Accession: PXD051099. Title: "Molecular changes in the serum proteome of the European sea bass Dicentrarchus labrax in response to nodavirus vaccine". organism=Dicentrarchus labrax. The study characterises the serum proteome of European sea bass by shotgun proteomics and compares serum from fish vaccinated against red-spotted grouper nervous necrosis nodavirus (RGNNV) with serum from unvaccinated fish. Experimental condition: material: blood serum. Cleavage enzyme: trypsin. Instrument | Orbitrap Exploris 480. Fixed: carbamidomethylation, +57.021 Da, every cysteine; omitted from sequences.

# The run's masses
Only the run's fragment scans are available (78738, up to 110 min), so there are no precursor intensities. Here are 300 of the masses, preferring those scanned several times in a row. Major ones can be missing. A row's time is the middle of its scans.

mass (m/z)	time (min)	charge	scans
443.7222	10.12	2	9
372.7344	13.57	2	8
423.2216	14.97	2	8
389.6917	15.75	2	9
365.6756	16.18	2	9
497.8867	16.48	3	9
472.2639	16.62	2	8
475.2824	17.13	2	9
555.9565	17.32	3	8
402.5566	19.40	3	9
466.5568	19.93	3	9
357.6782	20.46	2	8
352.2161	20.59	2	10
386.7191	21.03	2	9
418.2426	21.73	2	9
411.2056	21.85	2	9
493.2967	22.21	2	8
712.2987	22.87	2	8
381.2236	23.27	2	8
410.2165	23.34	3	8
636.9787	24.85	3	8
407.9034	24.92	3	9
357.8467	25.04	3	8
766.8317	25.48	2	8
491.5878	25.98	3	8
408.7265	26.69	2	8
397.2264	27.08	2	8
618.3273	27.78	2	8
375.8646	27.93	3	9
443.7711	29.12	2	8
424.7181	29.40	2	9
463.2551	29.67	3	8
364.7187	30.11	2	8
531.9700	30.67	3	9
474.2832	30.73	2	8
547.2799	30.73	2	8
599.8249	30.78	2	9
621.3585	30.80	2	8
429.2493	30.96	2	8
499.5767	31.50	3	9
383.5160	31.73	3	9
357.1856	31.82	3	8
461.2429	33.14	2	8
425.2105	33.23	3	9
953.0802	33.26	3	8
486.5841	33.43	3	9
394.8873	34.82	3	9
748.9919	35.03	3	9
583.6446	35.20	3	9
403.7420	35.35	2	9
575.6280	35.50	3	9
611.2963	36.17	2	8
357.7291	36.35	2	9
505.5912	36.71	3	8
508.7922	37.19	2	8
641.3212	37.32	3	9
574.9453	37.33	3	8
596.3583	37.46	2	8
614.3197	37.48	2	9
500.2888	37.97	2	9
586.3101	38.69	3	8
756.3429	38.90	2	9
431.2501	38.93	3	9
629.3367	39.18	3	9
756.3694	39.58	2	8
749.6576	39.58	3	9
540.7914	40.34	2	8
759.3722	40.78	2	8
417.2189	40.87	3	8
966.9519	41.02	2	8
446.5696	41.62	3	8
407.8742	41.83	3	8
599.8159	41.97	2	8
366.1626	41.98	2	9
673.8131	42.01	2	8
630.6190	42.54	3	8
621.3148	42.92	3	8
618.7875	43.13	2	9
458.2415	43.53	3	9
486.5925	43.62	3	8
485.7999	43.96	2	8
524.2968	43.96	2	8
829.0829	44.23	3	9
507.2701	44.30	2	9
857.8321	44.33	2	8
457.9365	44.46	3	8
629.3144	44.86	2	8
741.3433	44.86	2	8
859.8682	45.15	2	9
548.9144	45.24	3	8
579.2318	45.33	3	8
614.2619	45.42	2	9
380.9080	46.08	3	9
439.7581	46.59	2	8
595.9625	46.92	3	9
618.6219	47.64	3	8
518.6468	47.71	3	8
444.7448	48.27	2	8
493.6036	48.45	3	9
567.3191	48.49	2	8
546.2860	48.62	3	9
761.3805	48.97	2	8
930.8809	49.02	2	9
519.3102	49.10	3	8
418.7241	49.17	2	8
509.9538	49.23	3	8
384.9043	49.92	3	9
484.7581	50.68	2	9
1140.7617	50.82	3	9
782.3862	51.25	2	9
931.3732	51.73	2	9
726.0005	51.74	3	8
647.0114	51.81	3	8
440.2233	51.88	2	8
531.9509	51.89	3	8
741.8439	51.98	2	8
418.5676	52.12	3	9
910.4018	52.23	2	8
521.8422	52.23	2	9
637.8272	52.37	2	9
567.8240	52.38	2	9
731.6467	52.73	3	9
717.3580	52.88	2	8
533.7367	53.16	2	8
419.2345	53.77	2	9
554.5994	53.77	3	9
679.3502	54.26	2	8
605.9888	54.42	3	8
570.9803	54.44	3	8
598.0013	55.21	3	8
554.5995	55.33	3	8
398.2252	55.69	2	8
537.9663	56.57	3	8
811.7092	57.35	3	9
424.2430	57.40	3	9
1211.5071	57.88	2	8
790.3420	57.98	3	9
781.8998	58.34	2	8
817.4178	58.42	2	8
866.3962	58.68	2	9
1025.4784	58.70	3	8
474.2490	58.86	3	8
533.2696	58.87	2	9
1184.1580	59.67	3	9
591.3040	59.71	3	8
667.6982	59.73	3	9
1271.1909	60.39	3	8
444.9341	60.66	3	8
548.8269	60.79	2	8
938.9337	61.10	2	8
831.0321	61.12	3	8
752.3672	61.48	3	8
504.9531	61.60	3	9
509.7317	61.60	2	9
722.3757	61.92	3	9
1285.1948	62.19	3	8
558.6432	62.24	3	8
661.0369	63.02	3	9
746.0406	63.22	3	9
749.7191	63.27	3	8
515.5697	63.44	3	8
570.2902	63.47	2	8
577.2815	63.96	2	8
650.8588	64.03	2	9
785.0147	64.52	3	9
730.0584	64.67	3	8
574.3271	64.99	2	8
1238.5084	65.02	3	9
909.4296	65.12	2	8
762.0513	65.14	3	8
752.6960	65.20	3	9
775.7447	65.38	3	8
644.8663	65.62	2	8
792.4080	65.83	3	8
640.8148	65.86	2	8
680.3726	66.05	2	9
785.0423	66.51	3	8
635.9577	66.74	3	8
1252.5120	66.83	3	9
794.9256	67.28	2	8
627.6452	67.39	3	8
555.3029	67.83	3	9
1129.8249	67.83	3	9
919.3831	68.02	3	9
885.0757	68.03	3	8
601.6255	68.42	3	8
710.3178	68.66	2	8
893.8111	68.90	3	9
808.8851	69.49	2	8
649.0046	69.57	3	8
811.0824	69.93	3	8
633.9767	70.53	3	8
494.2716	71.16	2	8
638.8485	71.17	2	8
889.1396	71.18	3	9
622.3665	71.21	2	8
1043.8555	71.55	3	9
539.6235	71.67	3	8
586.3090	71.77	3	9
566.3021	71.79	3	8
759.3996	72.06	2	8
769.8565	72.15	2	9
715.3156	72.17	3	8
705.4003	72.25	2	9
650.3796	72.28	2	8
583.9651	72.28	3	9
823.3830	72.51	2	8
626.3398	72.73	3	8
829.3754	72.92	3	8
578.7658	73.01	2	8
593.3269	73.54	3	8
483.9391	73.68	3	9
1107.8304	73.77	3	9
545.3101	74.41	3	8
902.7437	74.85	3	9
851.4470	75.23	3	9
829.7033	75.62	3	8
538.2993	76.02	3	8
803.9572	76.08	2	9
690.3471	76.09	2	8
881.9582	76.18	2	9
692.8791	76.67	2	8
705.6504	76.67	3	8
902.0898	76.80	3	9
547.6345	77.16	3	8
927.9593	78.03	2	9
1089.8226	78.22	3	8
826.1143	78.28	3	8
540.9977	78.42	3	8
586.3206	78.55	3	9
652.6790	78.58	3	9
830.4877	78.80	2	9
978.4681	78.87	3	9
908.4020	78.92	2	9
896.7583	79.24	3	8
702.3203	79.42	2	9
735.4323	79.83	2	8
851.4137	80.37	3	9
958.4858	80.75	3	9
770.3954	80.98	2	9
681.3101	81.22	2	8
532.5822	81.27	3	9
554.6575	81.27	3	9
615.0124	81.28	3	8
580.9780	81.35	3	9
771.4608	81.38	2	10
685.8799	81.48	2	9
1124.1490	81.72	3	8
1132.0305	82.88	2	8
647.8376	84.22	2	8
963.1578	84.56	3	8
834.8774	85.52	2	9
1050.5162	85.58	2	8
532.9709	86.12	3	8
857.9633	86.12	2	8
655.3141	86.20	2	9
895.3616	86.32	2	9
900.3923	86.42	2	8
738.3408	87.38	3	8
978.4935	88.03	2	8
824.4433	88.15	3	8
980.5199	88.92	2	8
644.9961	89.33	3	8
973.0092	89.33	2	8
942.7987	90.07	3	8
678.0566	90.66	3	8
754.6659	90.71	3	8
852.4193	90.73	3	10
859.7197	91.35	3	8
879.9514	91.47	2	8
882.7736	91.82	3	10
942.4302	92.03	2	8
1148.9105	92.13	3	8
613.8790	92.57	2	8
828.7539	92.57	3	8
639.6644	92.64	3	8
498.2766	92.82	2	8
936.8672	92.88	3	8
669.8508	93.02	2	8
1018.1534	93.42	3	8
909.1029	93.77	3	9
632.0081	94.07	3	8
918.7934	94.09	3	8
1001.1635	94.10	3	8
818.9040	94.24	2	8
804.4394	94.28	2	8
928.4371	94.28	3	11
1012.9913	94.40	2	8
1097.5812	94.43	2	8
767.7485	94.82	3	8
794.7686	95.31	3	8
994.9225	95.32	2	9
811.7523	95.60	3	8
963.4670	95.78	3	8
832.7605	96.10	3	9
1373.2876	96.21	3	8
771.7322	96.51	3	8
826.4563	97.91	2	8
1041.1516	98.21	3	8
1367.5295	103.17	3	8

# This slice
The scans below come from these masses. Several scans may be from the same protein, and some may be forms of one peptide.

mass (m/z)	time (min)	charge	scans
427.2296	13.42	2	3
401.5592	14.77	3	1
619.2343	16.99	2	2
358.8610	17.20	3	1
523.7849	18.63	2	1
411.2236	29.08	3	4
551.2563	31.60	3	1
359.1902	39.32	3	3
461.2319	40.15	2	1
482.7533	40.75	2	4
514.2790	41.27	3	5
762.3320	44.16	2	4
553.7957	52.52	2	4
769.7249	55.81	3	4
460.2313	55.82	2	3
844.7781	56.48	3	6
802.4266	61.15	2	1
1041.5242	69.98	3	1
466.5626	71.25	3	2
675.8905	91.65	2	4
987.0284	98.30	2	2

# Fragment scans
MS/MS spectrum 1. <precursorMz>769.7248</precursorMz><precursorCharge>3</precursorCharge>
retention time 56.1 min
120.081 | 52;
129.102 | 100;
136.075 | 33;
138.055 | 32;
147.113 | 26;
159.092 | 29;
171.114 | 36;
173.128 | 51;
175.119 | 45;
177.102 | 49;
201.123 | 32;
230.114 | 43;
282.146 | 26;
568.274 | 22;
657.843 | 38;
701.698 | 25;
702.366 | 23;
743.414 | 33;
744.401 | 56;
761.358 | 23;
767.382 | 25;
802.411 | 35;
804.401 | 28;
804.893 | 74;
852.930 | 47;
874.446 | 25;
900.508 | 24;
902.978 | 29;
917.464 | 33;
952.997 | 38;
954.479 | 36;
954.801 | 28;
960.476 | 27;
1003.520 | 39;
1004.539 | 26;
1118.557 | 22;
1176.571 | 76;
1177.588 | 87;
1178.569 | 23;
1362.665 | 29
Interpretation: GFPTTVTAAVSVPSNREPEGYK, probability 90%
Annotation: {"imm F": 120.08, "y1-H2O": 129.10, "imm Y": 136.08, "y1": 147.11, "a2": 177.10, "y20 3+": 701.70, "y15 2+": 802.41, "y16 2+": 852.93, "y18 2+": 953.00, "y19 2+": 1003.52, "y10": 1176.57, "y12": 1362.67}

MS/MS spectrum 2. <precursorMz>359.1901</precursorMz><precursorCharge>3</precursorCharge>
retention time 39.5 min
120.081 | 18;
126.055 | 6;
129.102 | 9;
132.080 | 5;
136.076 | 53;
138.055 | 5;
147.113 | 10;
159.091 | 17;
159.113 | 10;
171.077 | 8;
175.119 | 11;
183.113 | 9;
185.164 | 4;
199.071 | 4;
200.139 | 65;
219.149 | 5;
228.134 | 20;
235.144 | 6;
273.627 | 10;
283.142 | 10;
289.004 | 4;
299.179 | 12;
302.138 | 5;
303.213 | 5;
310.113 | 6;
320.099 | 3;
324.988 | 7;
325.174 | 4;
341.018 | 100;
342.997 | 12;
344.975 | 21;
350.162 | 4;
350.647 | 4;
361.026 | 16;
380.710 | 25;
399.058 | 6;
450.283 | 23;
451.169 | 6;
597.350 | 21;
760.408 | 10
Interpretation: ESVYFFKR, probability 99%
Annotation: {"imm F": 120.08, "imm Y": 136.08, "y1": 175.12, "b2-H2O": 199.07, "y4 2+": 299.18, "y2": 303.21, "y5 2+": 380.71, "y3": 450.28, "y4": 597.35, "y5": 760.41}

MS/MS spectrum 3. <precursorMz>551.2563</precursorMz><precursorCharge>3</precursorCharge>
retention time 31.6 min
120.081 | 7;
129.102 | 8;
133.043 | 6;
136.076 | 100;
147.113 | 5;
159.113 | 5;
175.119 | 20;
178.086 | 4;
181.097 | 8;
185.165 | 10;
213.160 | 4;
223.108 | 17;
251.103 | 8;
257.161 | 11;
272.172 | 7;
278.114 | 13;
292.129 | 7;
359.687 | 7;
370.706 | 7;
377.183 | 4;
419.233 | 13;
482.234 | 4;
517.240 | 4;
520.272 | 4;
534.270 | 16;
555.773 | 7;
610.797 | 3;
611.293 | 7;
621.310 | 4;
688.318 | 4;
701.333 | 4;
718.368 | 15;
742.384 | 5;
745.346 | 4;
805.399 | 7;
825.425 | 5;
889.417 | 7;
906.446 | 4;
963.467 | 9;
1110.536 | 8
Interpretation: YSYQFGTSPTCGRK, probability 99%
Annotation: {"imm F": 120.08, "y1-H2O": 129.10, "imm C(cam)": 133.04, "imm Y": 136.08, "y1": 147.11, "a2": 223.11, "b2": 251.10, "int YQ": 292.13, "y6 2+": 359.69, "y9 2+": 482.23, "y4": 520.27, "y10 2+": 555.77, "y11-H2O 2+": 610.80, "y11-NH3 2+": 611.29, "y5": 621.31, "y12 2+": 701.33, "y6": 718.37, "y7": 805.40, "y8-NH3": 889.42, "y8": 906.45, "y9": 963.47, "y10": 1110.54}

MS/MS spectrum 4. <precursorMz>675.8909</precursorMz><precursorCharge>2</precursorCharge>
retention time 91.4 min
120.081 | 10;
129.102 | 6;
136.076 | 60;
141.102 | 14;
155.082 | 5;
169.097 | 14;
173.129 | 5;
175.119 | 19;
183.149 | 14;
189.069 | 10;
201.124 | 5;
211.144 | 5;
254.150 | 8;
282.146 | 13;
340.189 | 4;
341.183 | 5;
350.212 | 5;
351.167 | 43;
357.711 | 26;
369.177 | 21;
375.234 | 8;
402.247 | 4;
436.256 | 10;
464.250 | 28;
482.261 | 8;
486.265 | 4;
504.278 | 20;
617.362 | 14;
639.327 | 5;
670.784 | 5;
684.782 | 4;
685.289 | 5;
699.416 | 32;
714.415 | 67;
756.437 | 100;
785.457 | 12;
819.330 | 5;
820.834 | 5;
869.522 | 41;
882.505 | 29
Interpretation: (pyro)-QAVSLLGPTVNIR, probability 99%
Annotation: {"a2": 155.08, "int SL-CO": 173.13, "y1": 175.12, "int SL": 201.12, "a3": 254.15, "b3": 282.15, "a4": 341.18, "y6 2+": 350.21, "b4-H2O": 351.17, "b4": 369.18, "y3": 402.25, "b5-H2O": 464.25, "b5": 482.26, "y6": 699.42, "y7": 756.44, "y8": 869.52}

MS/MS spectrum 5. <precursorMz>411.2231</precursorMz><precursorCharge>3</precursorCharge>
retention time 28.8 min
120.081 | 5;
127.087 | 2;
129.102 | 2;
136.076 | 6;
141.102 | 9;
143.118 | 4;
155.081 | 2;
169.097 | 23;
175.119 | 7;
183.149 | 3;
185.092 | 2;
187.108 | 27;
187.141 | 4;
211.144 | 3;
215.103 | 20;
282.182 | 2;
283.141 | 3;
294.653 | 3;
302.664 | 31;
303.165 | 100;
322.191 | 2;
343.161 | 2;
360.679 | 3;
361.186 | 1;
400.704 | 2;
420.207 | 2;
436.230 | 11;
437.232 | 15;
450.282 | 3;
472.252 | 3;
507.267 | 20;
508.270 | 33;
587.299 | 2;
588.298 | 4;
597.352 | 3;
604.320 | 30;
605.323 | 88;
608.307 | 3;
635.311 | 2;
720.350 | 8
Compared with scan 2, this peptide measures about 156.10 Da heavier. Shared peaks include scan 2's y1, y3 and y4.
Interpretation: RESVYFFKR, probability 90%
Annotation: {"imm F": 120.08, "imm Y": 136.08, "y1": 175.12, "y3": 450.28, "b4": 472.25, "y4": 597.35, "b5": 635.31}

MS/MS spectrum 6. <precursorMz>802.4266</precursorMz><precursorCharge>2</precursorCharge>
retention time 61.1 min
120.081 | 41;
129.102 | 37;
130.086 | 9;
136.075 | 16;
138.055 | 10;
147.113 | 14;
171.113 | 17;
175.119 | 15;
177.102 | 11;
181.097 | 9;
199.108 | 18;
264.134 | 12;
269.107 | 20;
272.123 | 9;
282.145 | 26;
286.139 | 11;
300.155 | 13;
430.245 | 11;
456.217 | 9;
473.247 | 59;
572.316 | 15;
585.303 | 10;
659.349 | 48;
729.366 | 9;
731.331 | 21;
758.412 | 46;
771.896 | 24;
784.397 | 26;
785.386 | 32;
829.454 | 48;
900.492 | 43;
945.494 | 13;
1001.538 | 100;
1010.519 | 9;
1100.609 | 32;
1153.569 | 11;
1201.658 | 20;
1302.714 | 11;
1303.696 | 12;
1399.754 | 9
Interpretation: GFPTTVTAAVSVPSNR, probability 99%
Annotation: {"imm F": 120.08, "int AV": 171.11, "y1": 175.12, "a2": 177.10, "int PT-H2O": 181.10, "int PT": 199.11, "int PTT-H2O": 282.15, "int PTT": 300.16, "y4-NH3": 456.22, "y4": 473.25, "y5": 572.32, "b6-H2O": 585.30, "y6": 659.35, "y7": 758.41, "y8": 829.45, "y9": 900.49, "y10": 1001.54, "y11": 1100.61, "y12": 1201.66, "y13": 1302.71, "y14": 1399.75}

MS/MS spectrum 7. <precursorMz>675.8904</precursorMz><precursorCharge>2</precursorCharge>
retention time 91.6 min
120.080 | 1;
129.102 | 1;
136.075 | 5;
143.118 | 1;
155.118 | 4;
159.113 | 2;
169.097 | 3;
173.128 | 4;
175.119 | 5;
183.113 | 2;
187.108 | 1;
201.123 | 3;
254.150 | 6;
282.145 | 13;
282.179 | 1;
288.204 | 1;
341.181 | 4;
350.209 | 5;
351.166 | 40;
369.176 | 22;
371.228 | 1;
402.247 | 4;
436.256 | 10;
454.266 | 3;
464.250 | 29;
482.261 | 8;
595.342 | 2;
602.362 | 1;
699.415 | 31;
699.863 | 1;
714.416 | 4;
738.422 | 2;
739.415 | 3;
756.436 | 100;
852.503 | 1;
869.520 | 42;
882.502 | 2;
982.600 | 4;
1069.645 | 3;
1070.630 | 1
The same precursor as scan 4 and at about the same time. The peaks in common include that scan's b4, b5, y1, y3, y6, y6 2+, y7 and y8.
Interpretation: (pyro)-QAVSLLGPTVNIR, probability 99%
Annotation: {"int VS-CO": 159.11, "int VS-H2O": 169.10, "int SL-CO": 173.13, "y1": 175.12, "int SL-H2O": 183.11, "int VS": 187.11, "int SL": 201.12, "a3": 254.15, "b3": 282.15, "y2": 288.20, "a4": 341.18, "y6 2+": 350.21, "b4-H2O": 351.17, "b4": 369.18, "int AVSL": 371.23, "y3": 402.25, "a5": 454.27, "b5-H2O": 464.25, "b5": 482.26, "b6": 595.34, "y5": 602.36, "y6": 699.42, "y7-H2O": 738.42, "y7-NH3": 739.42, "y7": 756.44, "y8": 869.52, "y9": 982.60, "y10": 1069.65}

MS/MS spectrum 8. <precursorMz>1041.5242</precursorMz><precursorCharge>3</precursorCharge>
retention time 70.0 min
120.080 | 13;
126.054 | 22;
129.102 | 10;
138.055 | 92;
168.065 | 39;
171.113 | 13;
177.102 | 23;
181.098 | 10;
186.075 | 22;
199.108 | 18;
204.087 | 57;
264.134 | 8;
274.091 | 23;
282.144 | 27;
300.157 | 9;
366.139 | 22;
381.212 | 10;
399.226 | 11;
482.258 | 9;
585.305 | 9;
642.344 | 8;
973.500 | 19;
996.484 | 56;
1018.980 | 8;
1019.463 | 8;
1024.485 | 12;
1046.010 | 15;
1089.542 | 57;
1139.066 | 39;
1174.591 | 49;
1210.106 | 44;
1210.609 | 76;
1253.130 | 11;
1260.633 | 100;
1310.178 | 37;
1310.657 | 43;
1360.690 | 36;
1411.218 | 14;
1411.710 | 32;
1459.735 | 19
Against scan 1, this peptide measures about 815.40 Da heavier. Moved by the same mass, divided by the ion's charge: scan 1's y15 2+ to 1210.11 (y21 2+ here), y16 2+ to 1260.63 (y22 2+ here), y18 2+ to 1360.69 (y24 2+ here), y19 2+ to 1411.22 (y25 2+ here), y20 3+ to 973.50 (y26 3+ here).
Interpretation: GFPTTVTAAVSVPSNREPEGYKYYVFSR, probability 90%
Annotation: {"imm F": 120.08, "int AV": 171.11, "a2": 177.10, "int PT-H2O": 181.10, "int PT": 199.11, "int PTT-H2O": 282.14, "int PTT": 300.16, "int PTTV": 399.23, "b6-H2O": 585.31, "y26 3+": 973.50, "y16 2+": 996.48, "y17 2+": 1046.01, "y18 2+": 1089.54, "y19 2+": 1139.07, "y20 2+": 1174.59, "y21 2+": 1210.11, "y21 2+ 13C": 1210.61, "y22 2+": 1260.63, "y23 2+": 1310.18, "y24 2+": 1360.69, "y25 2+": 1411.22, "b15-H2O": 1411.71, "y26 2+": 1459.74}

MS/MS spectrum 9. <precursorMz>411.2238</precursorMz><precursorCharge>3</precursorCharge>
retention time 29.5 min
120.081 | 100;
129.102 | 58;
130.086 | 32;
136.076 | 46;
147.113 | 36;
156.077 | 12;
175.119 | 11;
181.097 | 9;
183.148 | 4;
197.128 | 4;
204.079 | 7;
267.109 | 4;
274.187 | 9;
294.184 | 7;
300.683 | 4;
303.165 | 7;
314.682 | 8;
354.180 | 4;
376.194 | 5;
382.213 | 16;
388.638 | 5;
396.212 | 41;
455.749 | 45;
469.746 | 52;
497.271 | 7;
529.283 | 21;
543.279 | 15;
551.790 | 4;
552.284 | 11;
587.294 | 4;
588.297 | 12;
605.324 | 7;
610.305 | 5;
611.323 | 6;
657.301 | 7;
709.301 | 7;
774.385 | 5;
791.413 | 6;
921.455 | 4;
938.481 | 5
Interpretation: RRESVYFFK, probability 99%
Annotation: {"imm F": 120.08, "y1-H2O": 129.10, "y1-NH3": 130.09, "imm Y": 136.08, "y1": 147.11, "y2": 294.18, "b5 2+": 314.68, "b6 2+": 396.21, "b7 2+": 469.75, "b4": 529.28, "b8 2+": 543.28, "y4-NH3": 587.29, "b5-NH3": 611.32, "b6-NH3": 774.39, "b6": 791.41, "b7-NH3": 921.46, "b7": 938.48}

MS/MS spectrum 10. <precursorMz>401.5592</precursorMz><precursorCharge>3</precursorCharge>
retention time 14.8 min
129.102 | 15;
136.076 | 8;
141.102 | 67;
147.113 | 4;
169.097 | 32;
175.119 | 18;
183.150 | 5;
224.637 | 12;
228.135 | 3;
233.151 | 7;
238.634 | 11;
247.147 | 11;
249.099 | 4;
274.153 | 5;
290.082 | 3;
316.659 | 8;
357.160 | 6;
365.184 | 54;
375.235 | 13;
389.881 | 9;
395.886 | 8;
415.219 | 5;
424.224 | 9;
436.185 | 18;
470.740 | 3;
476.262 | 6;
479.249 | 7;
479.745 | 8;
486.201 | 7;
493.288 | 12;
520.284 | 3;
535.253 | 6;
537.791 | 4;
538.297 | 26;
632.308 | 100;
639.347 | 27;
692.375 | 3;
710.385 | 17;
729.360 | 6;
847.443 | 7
Interpretation: KVQHATYTVR, probability 99%
Annotation: {"imm Y": 136.08, "y1": 175.12, "b4-NH3 2+": 238.63, "b4 2+": 247.15, "b5-NH3 2+": 274.15, "y3": 375.24, "p-NH3 3+": 395.89, "y7-H2O 2+": 415.22, "y7 2+": 424.22, "b4-NH3": 476.26, "y8-H2O 2+": 479.25, "y8-NH3 2+": 479.75, "b4": 493.29, "y4-H2O": 520.28, "y9 2+": 537.79, "y4": 538.30, "y5": 639.35, "y6-H2O": 692.38, "y6": 710.39, "y7": 847.44}

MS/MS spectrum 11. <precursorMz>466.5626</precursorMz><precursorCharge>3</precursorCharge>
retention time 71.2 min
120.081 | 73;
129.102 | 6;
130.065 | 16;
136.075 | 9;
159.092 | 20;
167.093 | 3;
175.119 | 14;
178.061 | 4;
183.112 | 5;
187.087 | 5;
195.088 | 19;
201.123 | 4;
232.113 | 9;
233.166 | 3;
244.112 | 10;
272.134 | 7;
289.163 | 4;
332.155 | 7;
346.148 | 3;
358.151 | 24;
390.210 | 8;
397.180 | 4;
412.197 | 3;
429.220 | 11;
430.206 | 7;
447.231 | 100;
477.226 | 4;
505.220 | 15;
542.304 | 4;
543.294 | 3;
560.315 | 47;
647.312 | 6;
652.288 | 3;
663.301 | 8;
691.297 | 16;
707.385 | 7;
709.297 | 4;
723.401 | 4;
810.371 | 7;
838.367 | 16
Interpretation: GHYFWFLGTNR, probability 99%
Annotation: {"imm F": 120.08, "imm Y": 136.08, "imm W": 159.09, "a2": 167.09, "y1": 175.12, "b2": 195.09, "y2-NH3": 272.13, "y2": 289.16, "b3": 358.15, "y3": 390.21, "y4-H2O": 429.22, "y4-NH3": 430.21, "y4": 447.23, "a4": 477.23, "b4": 505.22, "y5-H2O": 542.30, "y5-NH3": 543.29, "y5": 560.32, "a5": 663.30, "b5": 691.30, "y6": 707.39, "a6": 810.37, "b6": 838.37}

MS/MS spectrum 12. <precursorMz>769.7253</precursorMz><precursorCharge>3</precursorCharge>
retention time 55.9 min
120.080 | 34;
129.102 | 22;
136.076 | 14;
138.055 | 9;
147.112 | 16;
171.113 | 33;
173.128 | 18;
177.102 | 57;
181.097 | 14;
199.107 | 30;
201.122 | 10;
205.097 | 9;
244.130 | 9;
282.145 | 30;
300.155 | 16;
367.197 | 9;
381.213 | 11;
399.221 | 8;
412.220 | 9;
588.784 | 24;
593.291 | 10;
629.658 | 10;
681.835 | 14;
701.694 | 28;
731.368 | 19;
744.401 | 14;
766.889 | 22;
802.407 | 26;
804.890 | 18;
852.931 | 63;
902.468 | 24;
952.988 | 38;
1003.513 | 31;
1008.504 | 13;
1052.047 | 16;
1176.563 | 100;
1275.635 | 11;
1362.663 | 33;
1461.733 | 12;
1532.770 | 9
Same precursor as scan 1 and at about the same time. Shared peaks include that scan's y1, y10, y12, y15 2+, y16 2+, y18 2+, y19 2+ and y20 3+.
Interpretation: GFPTTVTAAVSVPSNREPEGYK, probability 99%
Annotation: {"imm F": 120.08, "y1-H2O": 129.10, "imm Y": 136.08, "y1": 147.11, "int AV": 171.11, "int TV-CO": 173.13, "a2": 177.10, "int PT-H2O": 181.10, "int PT": 199.11, "int TV": 201.12, "b2": 205.10, "int TAA": 244.13, "int PTT-H2O": 282.15, "int PTT": 300.16, "y3": 367.20, "int PTTV": 399.22, "y10 2+": 588.78, "y5": 593.29, "y12 2+": 681.84, "y20 3+": 701.69, "y13 2+": 731.37, "y14 2+": 766.89, "y15 2+": 802.41, "y16 2+": 852.93, "y17 2+": 902.47, "y18 2+": 952.99, "y19 2+": 1003.51, "y20 2+": 1052.05, "y10": 1176.56, "y11": 1275.64, "y12": 1362.66, "y13": 1461.73, "y14": 1532.77}

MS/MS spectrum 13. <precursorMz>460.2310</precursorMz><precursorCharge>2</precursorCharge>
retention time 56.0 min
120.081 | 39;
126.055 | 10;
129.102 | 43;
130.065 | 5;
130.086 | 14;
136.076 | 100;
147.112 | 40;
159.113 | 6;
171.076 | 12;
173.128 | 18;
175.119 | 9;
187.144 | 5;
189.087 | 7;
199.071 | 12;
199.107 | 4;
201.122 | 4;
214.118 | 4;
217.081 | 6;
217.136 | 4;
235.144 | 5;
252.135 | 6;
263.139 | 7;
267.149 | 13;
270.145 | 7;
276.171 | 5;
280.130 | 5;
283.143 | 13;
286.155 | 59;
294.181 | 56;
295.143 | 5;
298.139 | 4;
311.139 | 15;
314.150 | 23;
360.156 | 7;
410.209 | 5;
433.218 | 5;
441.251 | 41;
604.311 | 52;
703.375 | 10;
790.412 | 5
Compared with scan 2, this peptide measures about 156.10 Da lighter. Shifted by that mass: scan 2's y2 to 147.11 (y1 here), y3 to 294.18 (y2 here), y4 to 441.25 (y3 here), y5 to 604.31 (y4 here).
Interpretation: ESVYFFK, probability 99%
Annotation: {"imm F": 120.08, "y1-H2O": 129.10, "y1-NH3": 130.09, "imm Y": 136.08, "y1": 147.11, "a2": 189.09, "b2-H2O": 199.07, "b2": 217.08, "int VY-CO": 235.14, "int VY": 263.14, "int FF-CO": 267.15, "y2-H2O": 276.17, "int YF-CO": 283.14, "y2": 294.18, "int FF": 295.14, "b3-H2O": 298.14, "int YF": 311.14, "int VYF": 410.21, "y3": 441.25, "y4": 604.31, "y5": 703.38, "y6": 790.41}

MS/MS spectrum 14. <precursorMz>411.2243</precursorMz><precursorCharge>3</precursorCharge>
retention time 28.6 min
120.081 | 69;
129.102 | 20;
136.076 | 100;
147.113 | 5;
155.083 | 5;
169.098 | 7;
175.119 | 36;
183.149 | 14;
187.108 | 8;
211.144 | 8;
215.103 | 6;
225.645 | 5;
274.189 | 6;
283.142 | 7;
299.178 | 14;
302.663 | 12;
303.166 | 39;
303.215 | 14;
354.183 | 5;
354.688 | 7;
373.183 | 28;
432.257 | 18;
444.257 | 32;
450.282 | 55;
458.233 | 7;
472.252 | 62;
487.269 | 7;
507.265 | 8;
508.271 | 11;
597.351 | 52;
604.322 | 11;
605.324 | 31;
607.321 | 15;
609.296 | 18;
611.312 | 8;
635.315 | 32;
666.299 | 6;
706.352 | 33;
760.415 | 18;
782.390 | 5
Same precursor as scan 5 and at about the same time. The peaks in common include that scan's b4, b5, y1, y3 and y4.
Interpretation: RESVYFFKR, probability 99%
Annotation: {"imm F": 120.08, "imm Y": 136.08, "int SV-H2O": 169.10, "y1": 175.12, "int SV": 187.11, "y3 2+": 225.65, "y4 2+": 299.18, "y2": 303.22, "b3": 373.18, "a4": 444.26, "y3": 450.28, "b4": 472.25, "y4": 597.35, "a5": 607.32, "b5": 635.32, "y5": 760.42, "b6": 782.39}

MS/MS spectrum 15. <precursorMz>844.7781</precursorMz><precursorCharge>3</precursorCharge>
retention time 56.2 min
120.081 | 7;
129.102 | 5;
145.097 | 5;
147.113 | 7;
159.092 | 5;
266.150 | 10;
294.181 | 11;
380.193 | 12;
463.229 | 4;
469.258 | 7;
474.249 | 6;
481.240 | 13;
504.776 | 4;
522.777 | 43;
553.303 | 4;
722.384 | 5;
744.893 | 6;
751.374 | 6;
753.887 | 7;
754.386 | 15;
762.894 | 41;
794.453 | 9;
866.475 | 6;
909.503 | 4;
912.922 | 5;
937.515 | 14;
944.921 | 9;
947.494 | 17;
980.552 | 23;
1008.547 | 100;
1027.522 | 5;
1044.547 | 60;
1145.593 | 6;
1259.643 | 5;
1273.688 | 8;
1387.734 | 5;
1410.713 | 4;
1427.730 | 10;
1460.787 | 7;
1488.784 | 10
Interpretation: VDGERPVIAAPPANTPPQSNNIFK, probability 90%
Annotation: {"imm F": 120.08, "y1-H2O": 129.10, "y1": 147.11, "int APP": 266.15, "y2": 294.18, "int PPAN": 380.19, "b9 2+": 469.26, "y8 2+": 474.25, "int PPANT": 481.24, "b10 2+": 504.78, "y9 2+": 522.78, "b11 2+": 553.30, "y6": 722.38, "b15 2+": 744.89, "y14-H2O 2+": 753.89, "y14-NH3 2+": 754.39, "y14 2+": 762.89, "b8": 866.48, "b9": 937.52, "y8": 947.49, "a10": 980.55, "b10": 1008.55, "y9-NH3": 1027.52, "y9": 1044.55, "y10": 1145.59, "y11": 1259.64, "b13": 1273.69, "b14": 1387.73, "y13-NH3": 1410.71, "y13": 1427.73, "a15": 1460.79, "b15": 1488.78}

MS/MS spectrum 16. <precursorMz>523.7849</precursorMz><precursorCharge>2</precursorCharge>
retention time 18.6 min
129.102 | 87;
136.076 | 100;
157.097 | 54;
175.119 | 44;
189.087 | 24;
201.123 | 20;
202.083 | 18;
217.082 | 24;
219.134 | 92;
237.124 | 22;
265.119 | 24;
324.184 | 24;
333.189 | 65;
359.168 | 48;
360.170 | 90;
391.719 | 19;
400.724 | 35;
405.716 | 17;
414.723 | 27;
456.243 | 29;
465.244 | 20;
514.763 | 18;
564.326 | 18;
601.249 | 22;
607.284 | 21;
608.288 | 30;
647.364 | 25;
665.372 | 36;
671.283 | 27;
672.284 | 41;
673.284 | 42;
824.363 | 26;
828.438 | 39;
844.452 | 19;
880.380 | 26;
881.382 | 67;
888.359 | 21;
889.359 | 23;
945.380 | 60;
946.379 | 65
Interpretation: KVQHATYTV, probability 98%
Annotation: {"imm Y": 136.08, "y2-H2O": 201.12, "y2": 219.13, "b6-H2O 2+": 324.18, "b6 2+": 333.19, "b7-H2O 2+": 405.72, "b7 2+": 414.72, "b8-H2O 2+": 456.24, "b8 2+": 465.24, "b5": 564.33, "b6-H2O": 647.36, "b6": 665.37, "b7": 828.44}

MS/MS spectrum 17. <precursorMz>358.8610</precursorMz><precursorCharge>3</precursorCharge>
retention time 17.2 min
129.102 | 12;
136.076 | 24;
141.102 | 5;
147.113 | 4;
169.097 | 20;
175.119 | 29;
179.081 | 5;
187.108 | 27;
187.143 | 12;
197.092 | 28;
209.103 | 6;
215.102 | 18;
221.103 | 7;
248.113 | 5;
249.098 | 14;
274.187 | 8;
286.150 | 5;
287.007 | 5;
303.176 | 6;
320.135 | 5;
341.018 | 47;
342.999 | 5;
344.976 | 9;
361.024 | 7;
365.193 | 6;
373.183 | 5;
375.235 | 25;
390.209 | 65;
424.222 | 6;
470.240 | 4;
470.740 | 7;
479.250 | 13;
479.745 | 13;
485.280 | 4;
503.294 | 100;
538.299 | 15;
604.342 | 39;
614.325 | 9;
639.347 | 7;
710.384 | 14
Relative to scan 10, the neutral mass is about 128.09 Da lighter. Shared peaks include that scan's y1, y3, y4, y5, y6 and y7 2+. Moved by the same mass: scan 10's b4 to 365.19 (b3 here).
Interpretation: VQHATYTVR, probability 99%
Annotation: {"imm Y": 136.08, "y1": 175.12, "y2": 274.19, "b3": 365.19, "y3": 375.24, "y7 2+": 424.22, "y8-H2O 2+": 479.25, "y8-NH3 2+": 479.75, "y4": 538.30, "y5": 639.35, "y6": 710.38}

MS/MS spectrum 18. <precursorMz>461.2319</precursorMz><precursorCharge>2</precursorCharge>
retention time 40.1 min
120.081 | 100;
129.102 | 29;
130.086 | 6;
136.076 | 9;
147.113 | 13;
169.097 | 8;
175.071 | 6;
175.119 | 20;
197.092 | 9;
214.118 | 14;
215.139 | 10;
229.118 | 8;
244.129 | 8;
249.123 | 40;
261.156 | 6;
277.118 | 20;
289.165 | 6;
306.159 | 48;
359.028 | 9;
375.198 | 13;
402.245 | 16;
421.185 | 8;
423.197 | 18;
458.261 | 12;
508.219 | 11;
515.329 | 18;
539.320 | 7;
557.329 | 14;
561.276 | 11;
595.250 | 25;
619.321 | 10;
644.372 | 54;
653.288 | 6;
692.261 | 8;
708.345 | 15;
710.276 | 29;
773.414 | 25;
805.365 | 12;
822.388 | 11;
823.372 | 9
Interpretation: VNFWNNK, probability 99%
Annotation: {"imm F": 120.08, "y1-H2O": 129.10, "y1-NH3": 130.09, "y1": 147.11, "b2-NH3": 197.09, "b2": 214.12, "y2-NH3": 244.13, "y2": 261.16, "y3": 375.20, "y4": 561.28, "y5": 708.35, "y6-NH3": 805.37, "y6": 822.39}
Likely interfering peptide: DKTLVLDSSDMR/3 at m/z 460.57, with y1 175.12, y2 306.16, y3 421.19, b4 458.26, y4 508.22, b5 557.33, y5 595.25, y6 710.28

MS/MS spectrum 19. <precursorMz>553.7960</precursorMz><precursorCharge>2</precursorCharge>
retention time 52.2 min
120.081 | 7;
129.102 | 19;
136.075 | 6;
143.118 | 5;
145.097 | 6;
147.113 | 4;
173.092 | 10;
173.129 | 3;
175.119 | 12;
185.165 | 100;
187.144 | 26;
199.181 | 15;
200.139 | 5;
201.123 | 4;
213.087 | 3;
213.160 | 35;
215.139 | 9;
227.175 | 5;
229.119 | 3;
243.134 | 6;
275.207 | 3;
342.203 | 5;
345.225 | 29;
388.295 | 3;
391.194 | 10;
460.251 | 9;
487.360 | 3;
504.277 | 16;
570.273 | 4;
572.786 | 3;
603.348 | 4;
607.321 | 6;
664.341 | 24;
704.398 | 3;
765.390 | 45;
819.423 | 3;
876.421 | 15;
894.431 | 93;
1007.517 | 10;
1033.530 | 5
Interpretation: VIETGFDGLR, probability 99%
Annotation: {"imm F": 120.08, "y1": 175.12, "a2": 185.17, "b2": 213.16, "int IE": 243.13, "b3": 342.20, "y3": 345.23, "y4": 460.25, "y5": 607.32, "y6": 664.34, "y7": 765.39, "y8-H2O": 876.42, "y8": 894.43, "y9": 1007.52}
Likely interfering peptide: TIAKYEMDTVLSER/3 at m/z 552.61, with b2 215.14, y3 391.19, y4 504.28, y5 603.35, y6 704.40, y7 819.42

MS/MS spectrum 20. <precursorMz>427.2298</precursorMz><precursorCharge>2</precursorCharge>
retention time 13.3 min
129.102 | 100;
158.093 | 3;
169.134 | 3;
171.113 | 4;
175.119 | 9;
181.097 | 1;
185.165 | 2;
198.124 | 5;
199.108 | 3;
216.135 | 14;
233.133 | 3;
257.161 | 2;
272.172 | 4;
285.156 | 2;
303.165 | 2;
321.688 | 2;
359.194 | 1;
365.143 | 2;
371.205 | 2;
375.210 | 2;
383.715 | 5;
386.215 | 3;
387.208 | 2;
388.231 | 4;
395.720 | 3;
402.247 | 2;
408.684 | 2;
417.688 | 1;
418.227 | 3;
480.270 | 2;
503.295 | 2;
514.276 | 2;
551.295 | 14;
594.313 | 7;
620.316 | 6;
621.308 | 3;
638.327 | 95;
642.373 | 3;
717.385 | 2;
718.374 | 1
Interpretation: SKSYNVR, probability 98%
Annotation: {"y1-NH3": 158.09, "y1": 175.12, "b2-H2O": 198.12, "b2-NH3": 199.11, "b2": 216.14, "y2-NH3": 257.16, "b3-H2O": 285.16, "b3": 303.17, "int SYN": 365.14, "y3-NH3": 371.21, "y6 2+": 383.72, "y3": 388.23, "p-H2O 2+": 418.23, "y4": 551.30, "y5-H2O": 620.32, "y5": 638.33}

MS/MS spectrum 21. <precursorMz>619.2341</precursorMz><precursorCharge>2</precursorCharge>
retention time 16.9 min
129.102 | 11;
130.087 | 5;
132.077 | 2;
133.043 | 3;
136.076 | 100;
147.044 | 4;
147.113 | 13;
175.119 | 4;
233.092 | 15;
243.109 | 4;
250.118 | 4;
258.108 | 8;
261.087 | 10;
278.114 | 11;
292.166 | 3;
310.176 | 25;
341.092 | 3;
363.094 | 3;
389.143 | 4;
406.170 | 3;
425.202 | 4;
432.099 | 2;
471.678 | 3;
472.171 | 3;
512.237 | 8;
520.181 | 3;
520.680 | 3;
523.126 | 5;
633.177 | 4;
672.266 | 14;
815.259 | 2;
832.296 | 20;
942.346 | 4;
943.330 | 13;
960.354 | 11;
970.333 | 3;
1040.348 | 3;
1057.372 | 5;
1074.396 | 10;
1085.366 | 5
Interpretation: YNQCCSDYK, probability 99%
Annotation: {"y1-H2O": 129.10, "y1-NH3": 130.09, "imm C(cam)": 133.04, "imm Y": 136.08, "y1": 147.11, "int NQ": 243.11, "a2": 250.12, "b2-NH3": 261.09, "b2": 278.11, "y2-H2O": 292.17, "y2": 310.18, "int CSD": 363.09, "b3-NH3": 389.14, "b3": 406.17, "y3": 425.20, "y7-H2O 2+": 471.68, "y7-NH3 2+": 472.17, "y4": 512.24, "int CCSD": 523.13, "y5": 672.27, "y6": 832.30, "y7-H2O": 942.35, "y7-NH3": 943.33, "y7": 960.35, "y8-NH3": 1057.37, "y8": 1074.40}

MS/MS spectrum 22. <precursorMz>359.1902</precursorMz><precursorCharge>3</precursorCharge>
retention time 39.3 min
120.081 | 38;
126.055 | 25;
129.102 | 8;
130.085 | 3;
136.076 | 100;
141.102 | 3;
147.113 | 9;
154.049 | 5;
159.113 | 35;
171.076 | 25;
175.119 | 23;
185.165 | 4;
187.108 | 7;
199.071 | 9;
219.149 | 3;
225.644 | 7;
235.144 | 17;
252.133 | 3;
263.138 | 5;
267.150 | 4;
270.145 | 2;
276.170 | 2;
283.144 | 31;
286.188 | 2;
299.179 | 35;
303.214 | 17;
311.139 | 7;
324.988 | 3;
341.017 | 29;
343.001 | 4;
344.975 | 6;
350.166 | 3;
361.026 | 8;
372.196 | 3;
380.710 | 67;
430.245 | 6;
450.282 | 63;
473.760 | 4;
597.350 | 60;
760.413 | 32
Same precursor as scan 2 and at about the same time. Recurring here: scan 2's y1, y2, y3, y4, y4 2+, y5 and y5 2+.
Interpretation: ESVYFFKR, probability 99%
Annotation: {"imm F": 120.08, "imm Y": 136.08, "int SV-CO": 159.11, "y1": 175.12, "int SV": 187.11, "b2-H2O": 199.07, "y3 2+": 225.64, "int VY-CO": 235.14, "int VY": 263.14, "int FK": 276.17, "int YF-CO": 283.14, "y2-NH3": 286.19, "y4 2+": 299.18, "y2": 303.21, "int YF": 311.14, "y5-NH3 2+": 372.20, "y5 2+": 380.71, "y6 2+": 430.25, "y3": 450.28, "y7 2+": 473.76, "y4": 597.35, "y5": 760.41}

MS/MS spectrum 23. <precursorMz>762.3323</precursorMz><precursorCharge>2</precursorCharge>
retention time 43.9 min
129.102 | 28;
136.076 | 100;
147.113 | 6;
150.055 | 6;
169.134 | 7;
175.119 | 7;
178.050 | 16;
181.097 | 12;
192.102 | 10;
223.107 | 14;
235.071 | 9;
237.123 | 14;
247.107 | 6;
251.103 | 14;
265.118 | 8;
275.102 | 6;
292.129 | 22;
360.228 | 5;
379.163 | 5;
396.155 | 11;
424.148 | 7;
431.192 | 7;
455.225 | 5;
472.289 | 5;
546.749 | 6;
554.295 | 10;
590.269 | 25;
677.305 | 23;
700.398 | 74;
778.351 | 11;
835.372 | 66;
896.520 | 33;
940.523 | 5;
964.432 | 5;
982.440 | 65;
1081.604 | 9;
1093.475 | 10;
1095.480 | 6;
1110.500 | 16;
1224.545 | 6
Compared with scan 3, this peptide measures about 128.10 Da lighter. The peaks in common include that scan's b2. Moved by the same mass: that scan's y6 to 590.27 (y5 here), y7 to 677.31 (y6 here), y8 to 778.35 (y7 here), y9 to 835.37 (y8 here), y10 to 982.44 (y9 here).
Interpretation: YSYQFGTSPTCGR, probability 99%
Annotation: {"imm Y": 136.08, "y1": 175.12, "a2": 223.11, "b2": 251.10, "int YQ": 292.13, "int SYQ": 379.16, "b3-H2O": 396.16, "y10-H2O 2+": 546.75, "y5": 590.27, "y6": 677.31, "y7": 778.35, "y8": 835.37, "y9-H2O": 964.43, "y9": 982.44, "y10-NH3": 1093.48, "y10": 1110.50}

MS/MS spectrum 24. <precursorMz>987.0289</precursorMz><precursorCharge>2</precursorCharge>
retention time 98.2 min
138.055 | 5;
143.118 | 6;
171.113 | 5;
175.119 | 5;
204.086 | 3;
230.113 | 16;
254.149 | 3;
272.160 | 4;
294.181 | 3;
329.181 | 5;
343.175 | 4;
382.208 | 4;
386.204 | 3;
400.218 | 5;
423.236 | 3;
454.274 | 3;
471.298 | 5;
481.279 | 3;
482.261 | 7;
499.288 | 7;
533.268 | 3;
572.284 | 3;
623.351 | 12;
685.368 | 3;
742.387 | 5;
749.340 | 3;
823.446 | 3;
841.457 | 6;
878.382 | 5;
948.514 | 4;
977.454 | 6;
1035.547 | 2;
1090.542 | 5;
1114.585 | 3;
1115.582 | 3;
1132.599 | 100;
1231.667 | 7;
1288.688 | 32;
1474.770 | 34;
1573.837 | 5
Interpretation: GITQVWGVPSPIDTVFTR, probability 99%
Annotation: {"a2": 143.12, "b2": 171.11, "y1": 175.12, "int TQ": 230.11, "b3-H2O": 254.15, "b3": 272.16, "int TQV": 329.18, "int VWG": 343.18, "b4-H2O": 382.21, "b4": 400.22, "y3": 423.24, "b5-H2O": 481.28, "b5-NH3": 482.26, "b5": 499.29, "y5": 623.35, "b6": 685.37, "b7": 742.39, "b8-H2O": 823.45, "b8": 841.46, "y8": 948.51, "y9": 1035.55, "y10-H2O": 1114.59, "y10-NH3": 1115.58, "y10": 1132.60, "y11": 1231.67, "y12": 1288.69, "y13": 1474.77, "y14": 1573.84}
Likely interfering peptide: IM(ox)SLAVEHQFVTPLTALLVESEGATER/3 at m/z 986.51, with y5 533.27, y7 749.34, y8 878.38, y9 977.45, y10 1090.54

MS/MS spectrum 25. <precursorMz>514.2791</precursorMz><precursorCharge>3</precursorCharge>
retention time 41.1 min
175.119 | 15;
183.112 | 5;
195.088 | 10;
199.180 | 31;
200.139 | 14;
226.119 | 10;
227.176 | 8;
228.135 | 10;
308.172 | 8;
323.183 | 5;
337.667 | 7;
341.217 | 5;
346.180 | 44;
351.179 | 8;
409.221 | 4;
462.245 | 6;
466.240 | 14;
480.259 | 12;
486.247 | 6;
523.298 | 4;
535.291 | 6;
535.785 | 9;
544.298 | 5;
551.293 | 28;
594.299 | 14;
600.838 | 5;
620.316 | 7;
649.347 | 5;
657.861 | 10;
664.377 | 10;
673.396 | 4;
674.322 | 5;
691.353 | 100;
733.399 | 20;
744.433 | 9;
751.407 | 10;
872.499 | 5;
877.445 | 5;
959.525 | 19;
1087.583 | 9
Interpretation: GHITAALSVPQYQR, probability 99%
Annotation: {"y1": 175.12, "b2": 195.09, "int PQ": 226.12, "b3": 308.17, "y5-NH3 2+": 337.67, "y5 2+": 346.18, "b4": 409.22, "b5-H2O": 462.25, "y3": 466.24, "b5": 480.26, "a6": 523.30, "b6": 551.29, "y4": 594.30, "b7": 664.38, "y5-NH3": 674.32, "y5": 691.35, "b8-H2O": 733.40, "b8": 751.41, "y7": 877.45}
Likely interfering peptide: IINLQSQAEQLKR/3 at m/z 514.30, with b2 227.18, b3 341.22, y5 673.40, y6 744.43, y7 872.50, y8 959.53, y9 1087.58

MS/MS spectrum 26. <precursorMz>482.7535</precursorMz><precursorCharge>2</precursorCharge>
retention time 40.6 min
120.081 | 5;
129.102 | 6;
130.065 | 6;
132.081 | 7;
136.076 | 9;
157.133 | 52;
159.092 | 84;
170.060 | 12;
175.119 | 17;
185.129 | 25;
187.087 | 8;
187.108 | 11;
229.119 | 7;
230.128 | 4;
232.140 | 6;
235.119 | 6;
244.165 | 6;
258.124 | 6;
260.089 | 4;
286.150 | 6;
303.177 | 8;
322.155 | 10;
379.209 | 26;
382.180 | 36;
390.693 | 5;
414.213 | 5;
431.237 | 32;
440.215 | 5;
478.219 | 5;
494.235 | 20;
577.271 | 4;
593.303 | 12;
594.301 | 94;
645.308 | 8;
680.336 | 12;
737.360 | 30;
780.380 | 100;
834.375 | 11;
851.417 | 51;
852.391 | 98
Interpretation: LAWYQQR, probability 99%
Annotation: {"imm Y": 136.08, "a2": 157.13, "imm W": 159.09, "y1": 175.12, "b2": 185.13, "int AW-CO": 230.13, "int AW": 258.12, "y2-NH3": 286.15, "y2": 303.18, "y5-NH3 2+": 382.18, "y5 2+": 390.69, "y3-NH3": 414.21, "y3": 431.24, "y4-NH3": 577.27, "y4": 594.30, "b5-NH3": 645.31, "y5": 780.38, "y6": 851.42}
Likely interfering peptide: LDGSVDFGR/2 at m/z 483.24, with b2 229.12, y2 232.14, y3 379.21, y4 494.24, y5 593.30, y6 680.34, y7 737.36, y8 852.39

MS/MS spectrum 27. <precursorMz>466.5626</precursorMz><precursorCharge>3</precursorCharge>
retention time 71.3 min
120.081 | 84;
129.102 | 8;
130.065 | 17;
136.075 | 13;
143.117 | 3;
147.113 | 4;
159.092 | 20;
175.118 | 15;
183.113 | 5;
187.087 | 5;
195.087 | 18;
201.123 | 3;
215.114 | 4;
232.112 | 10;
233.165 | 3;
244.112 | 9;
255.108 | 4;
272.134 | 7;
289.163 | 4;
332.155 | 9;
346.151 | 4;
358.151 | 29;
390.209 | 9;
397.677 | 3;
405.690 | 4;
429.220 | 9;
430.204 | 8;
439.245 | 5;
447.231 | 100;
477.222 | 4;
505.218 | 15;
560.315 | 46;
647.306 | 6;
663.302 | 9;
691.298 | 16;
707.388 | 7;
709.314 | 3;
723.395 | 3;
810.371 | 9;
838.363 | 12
The same precursor as scan 11 and at about the same time. Recurring here: scan 11's b5, b6, y1, y2, y3, y4, y5 and y6.
Interpretation: GHYFWFLGTNR, probability 99%
Annotation: {"imm F": 120.08, "imm Y": 136.08, "imm W": 159.09, "y1": 175.12, "b2": 195.09, "y4-H2O 2+": 215.11, "y2-NH3": 272.13, "y2": 289.16, "b5 2+": 346.15, "b3": 358.15, "y3": 390.21, "y4-H2O": 429.22, "y4-NH3": 430.20, "y4": 447.23, "a4": 477.22, "b4": 505.22, "y5": 560.32, "a5": 663.30, "b5": 691.30, "y6": 707.39, "a6": 810.37, "b6": 838.36}

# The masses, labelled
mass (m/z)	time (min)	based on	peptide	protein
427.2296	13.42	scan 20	SKSYNVR	prg4b
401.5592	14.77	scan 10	KVQHATYTVR	prg4b
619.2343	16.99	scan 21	YNQCCSDYK	prg4b
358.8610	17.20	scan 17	VQHATYTVR	prg4b
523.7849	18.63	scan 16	KVQHATYTV	prg4b
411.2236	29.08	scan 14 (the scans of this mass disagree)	RESVYFFKR	prg4b
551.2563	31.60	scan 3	YSYQFGTSPTCGRK	prg4b
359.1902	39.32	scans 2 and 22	ESVYFFKR	prg4b
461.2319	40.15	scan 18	VNFWNNK	Ig-like domain-containing protein (A0A8C4DWF8)
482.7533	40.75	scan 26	LAWYQQR	Ig-like domain-containing protein (A0A8C4DWF8)
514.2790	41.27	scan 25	GHITAALSVPQYQR	prg4b
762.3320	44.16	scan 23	YSYQFGTSPTCGR	prg4b
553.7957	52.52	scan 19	VIETGFDGLR	prg4b
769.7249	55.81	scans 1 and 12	GFPTTVTAAVSVPSNREPEGYK	prg4b
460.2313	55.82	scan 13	ESVYFFK	prg4b
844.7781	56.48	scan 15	VDGERPVIAAPPANTPPQSNNIFK	prg4b
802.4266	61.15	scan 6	GFPTTVTAAVSVPSNR	prg4b
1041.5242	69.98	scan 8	GFPTTVTAAVSVPSNREPEGYKYYVFSR	prg4b
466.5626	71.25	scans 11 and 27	GHYFWFLGTNR	prg4b
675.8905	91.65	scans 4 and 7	(pyro)-QAVSLLGPTVNIR	prg4b
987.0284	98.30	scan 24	GITQVWGVPSPIDTVFTR	prg4b

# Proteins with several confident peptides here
- Scans 1, 2, 3, 4, 5, 6, 7, 8, 9, 10, 11, 12, 13, 14, 15, 16, 17, 19, 20, 21, 22, 23, 24, 25 and 27: 20 peptides of Proteoglycan 4b (prg4b, A0A8C4IS11). These scans cover residues 88-96, 525-535, 542-559, 589-622, 629-651, 657-669 and 674-732 of its 737 residues.
- Scans 18 and 26: 2 peptides of Ig-like domain-containing protein (A0A8C4DWF8). These scans cover residues 62-68 and 71-77 of its 140 residues.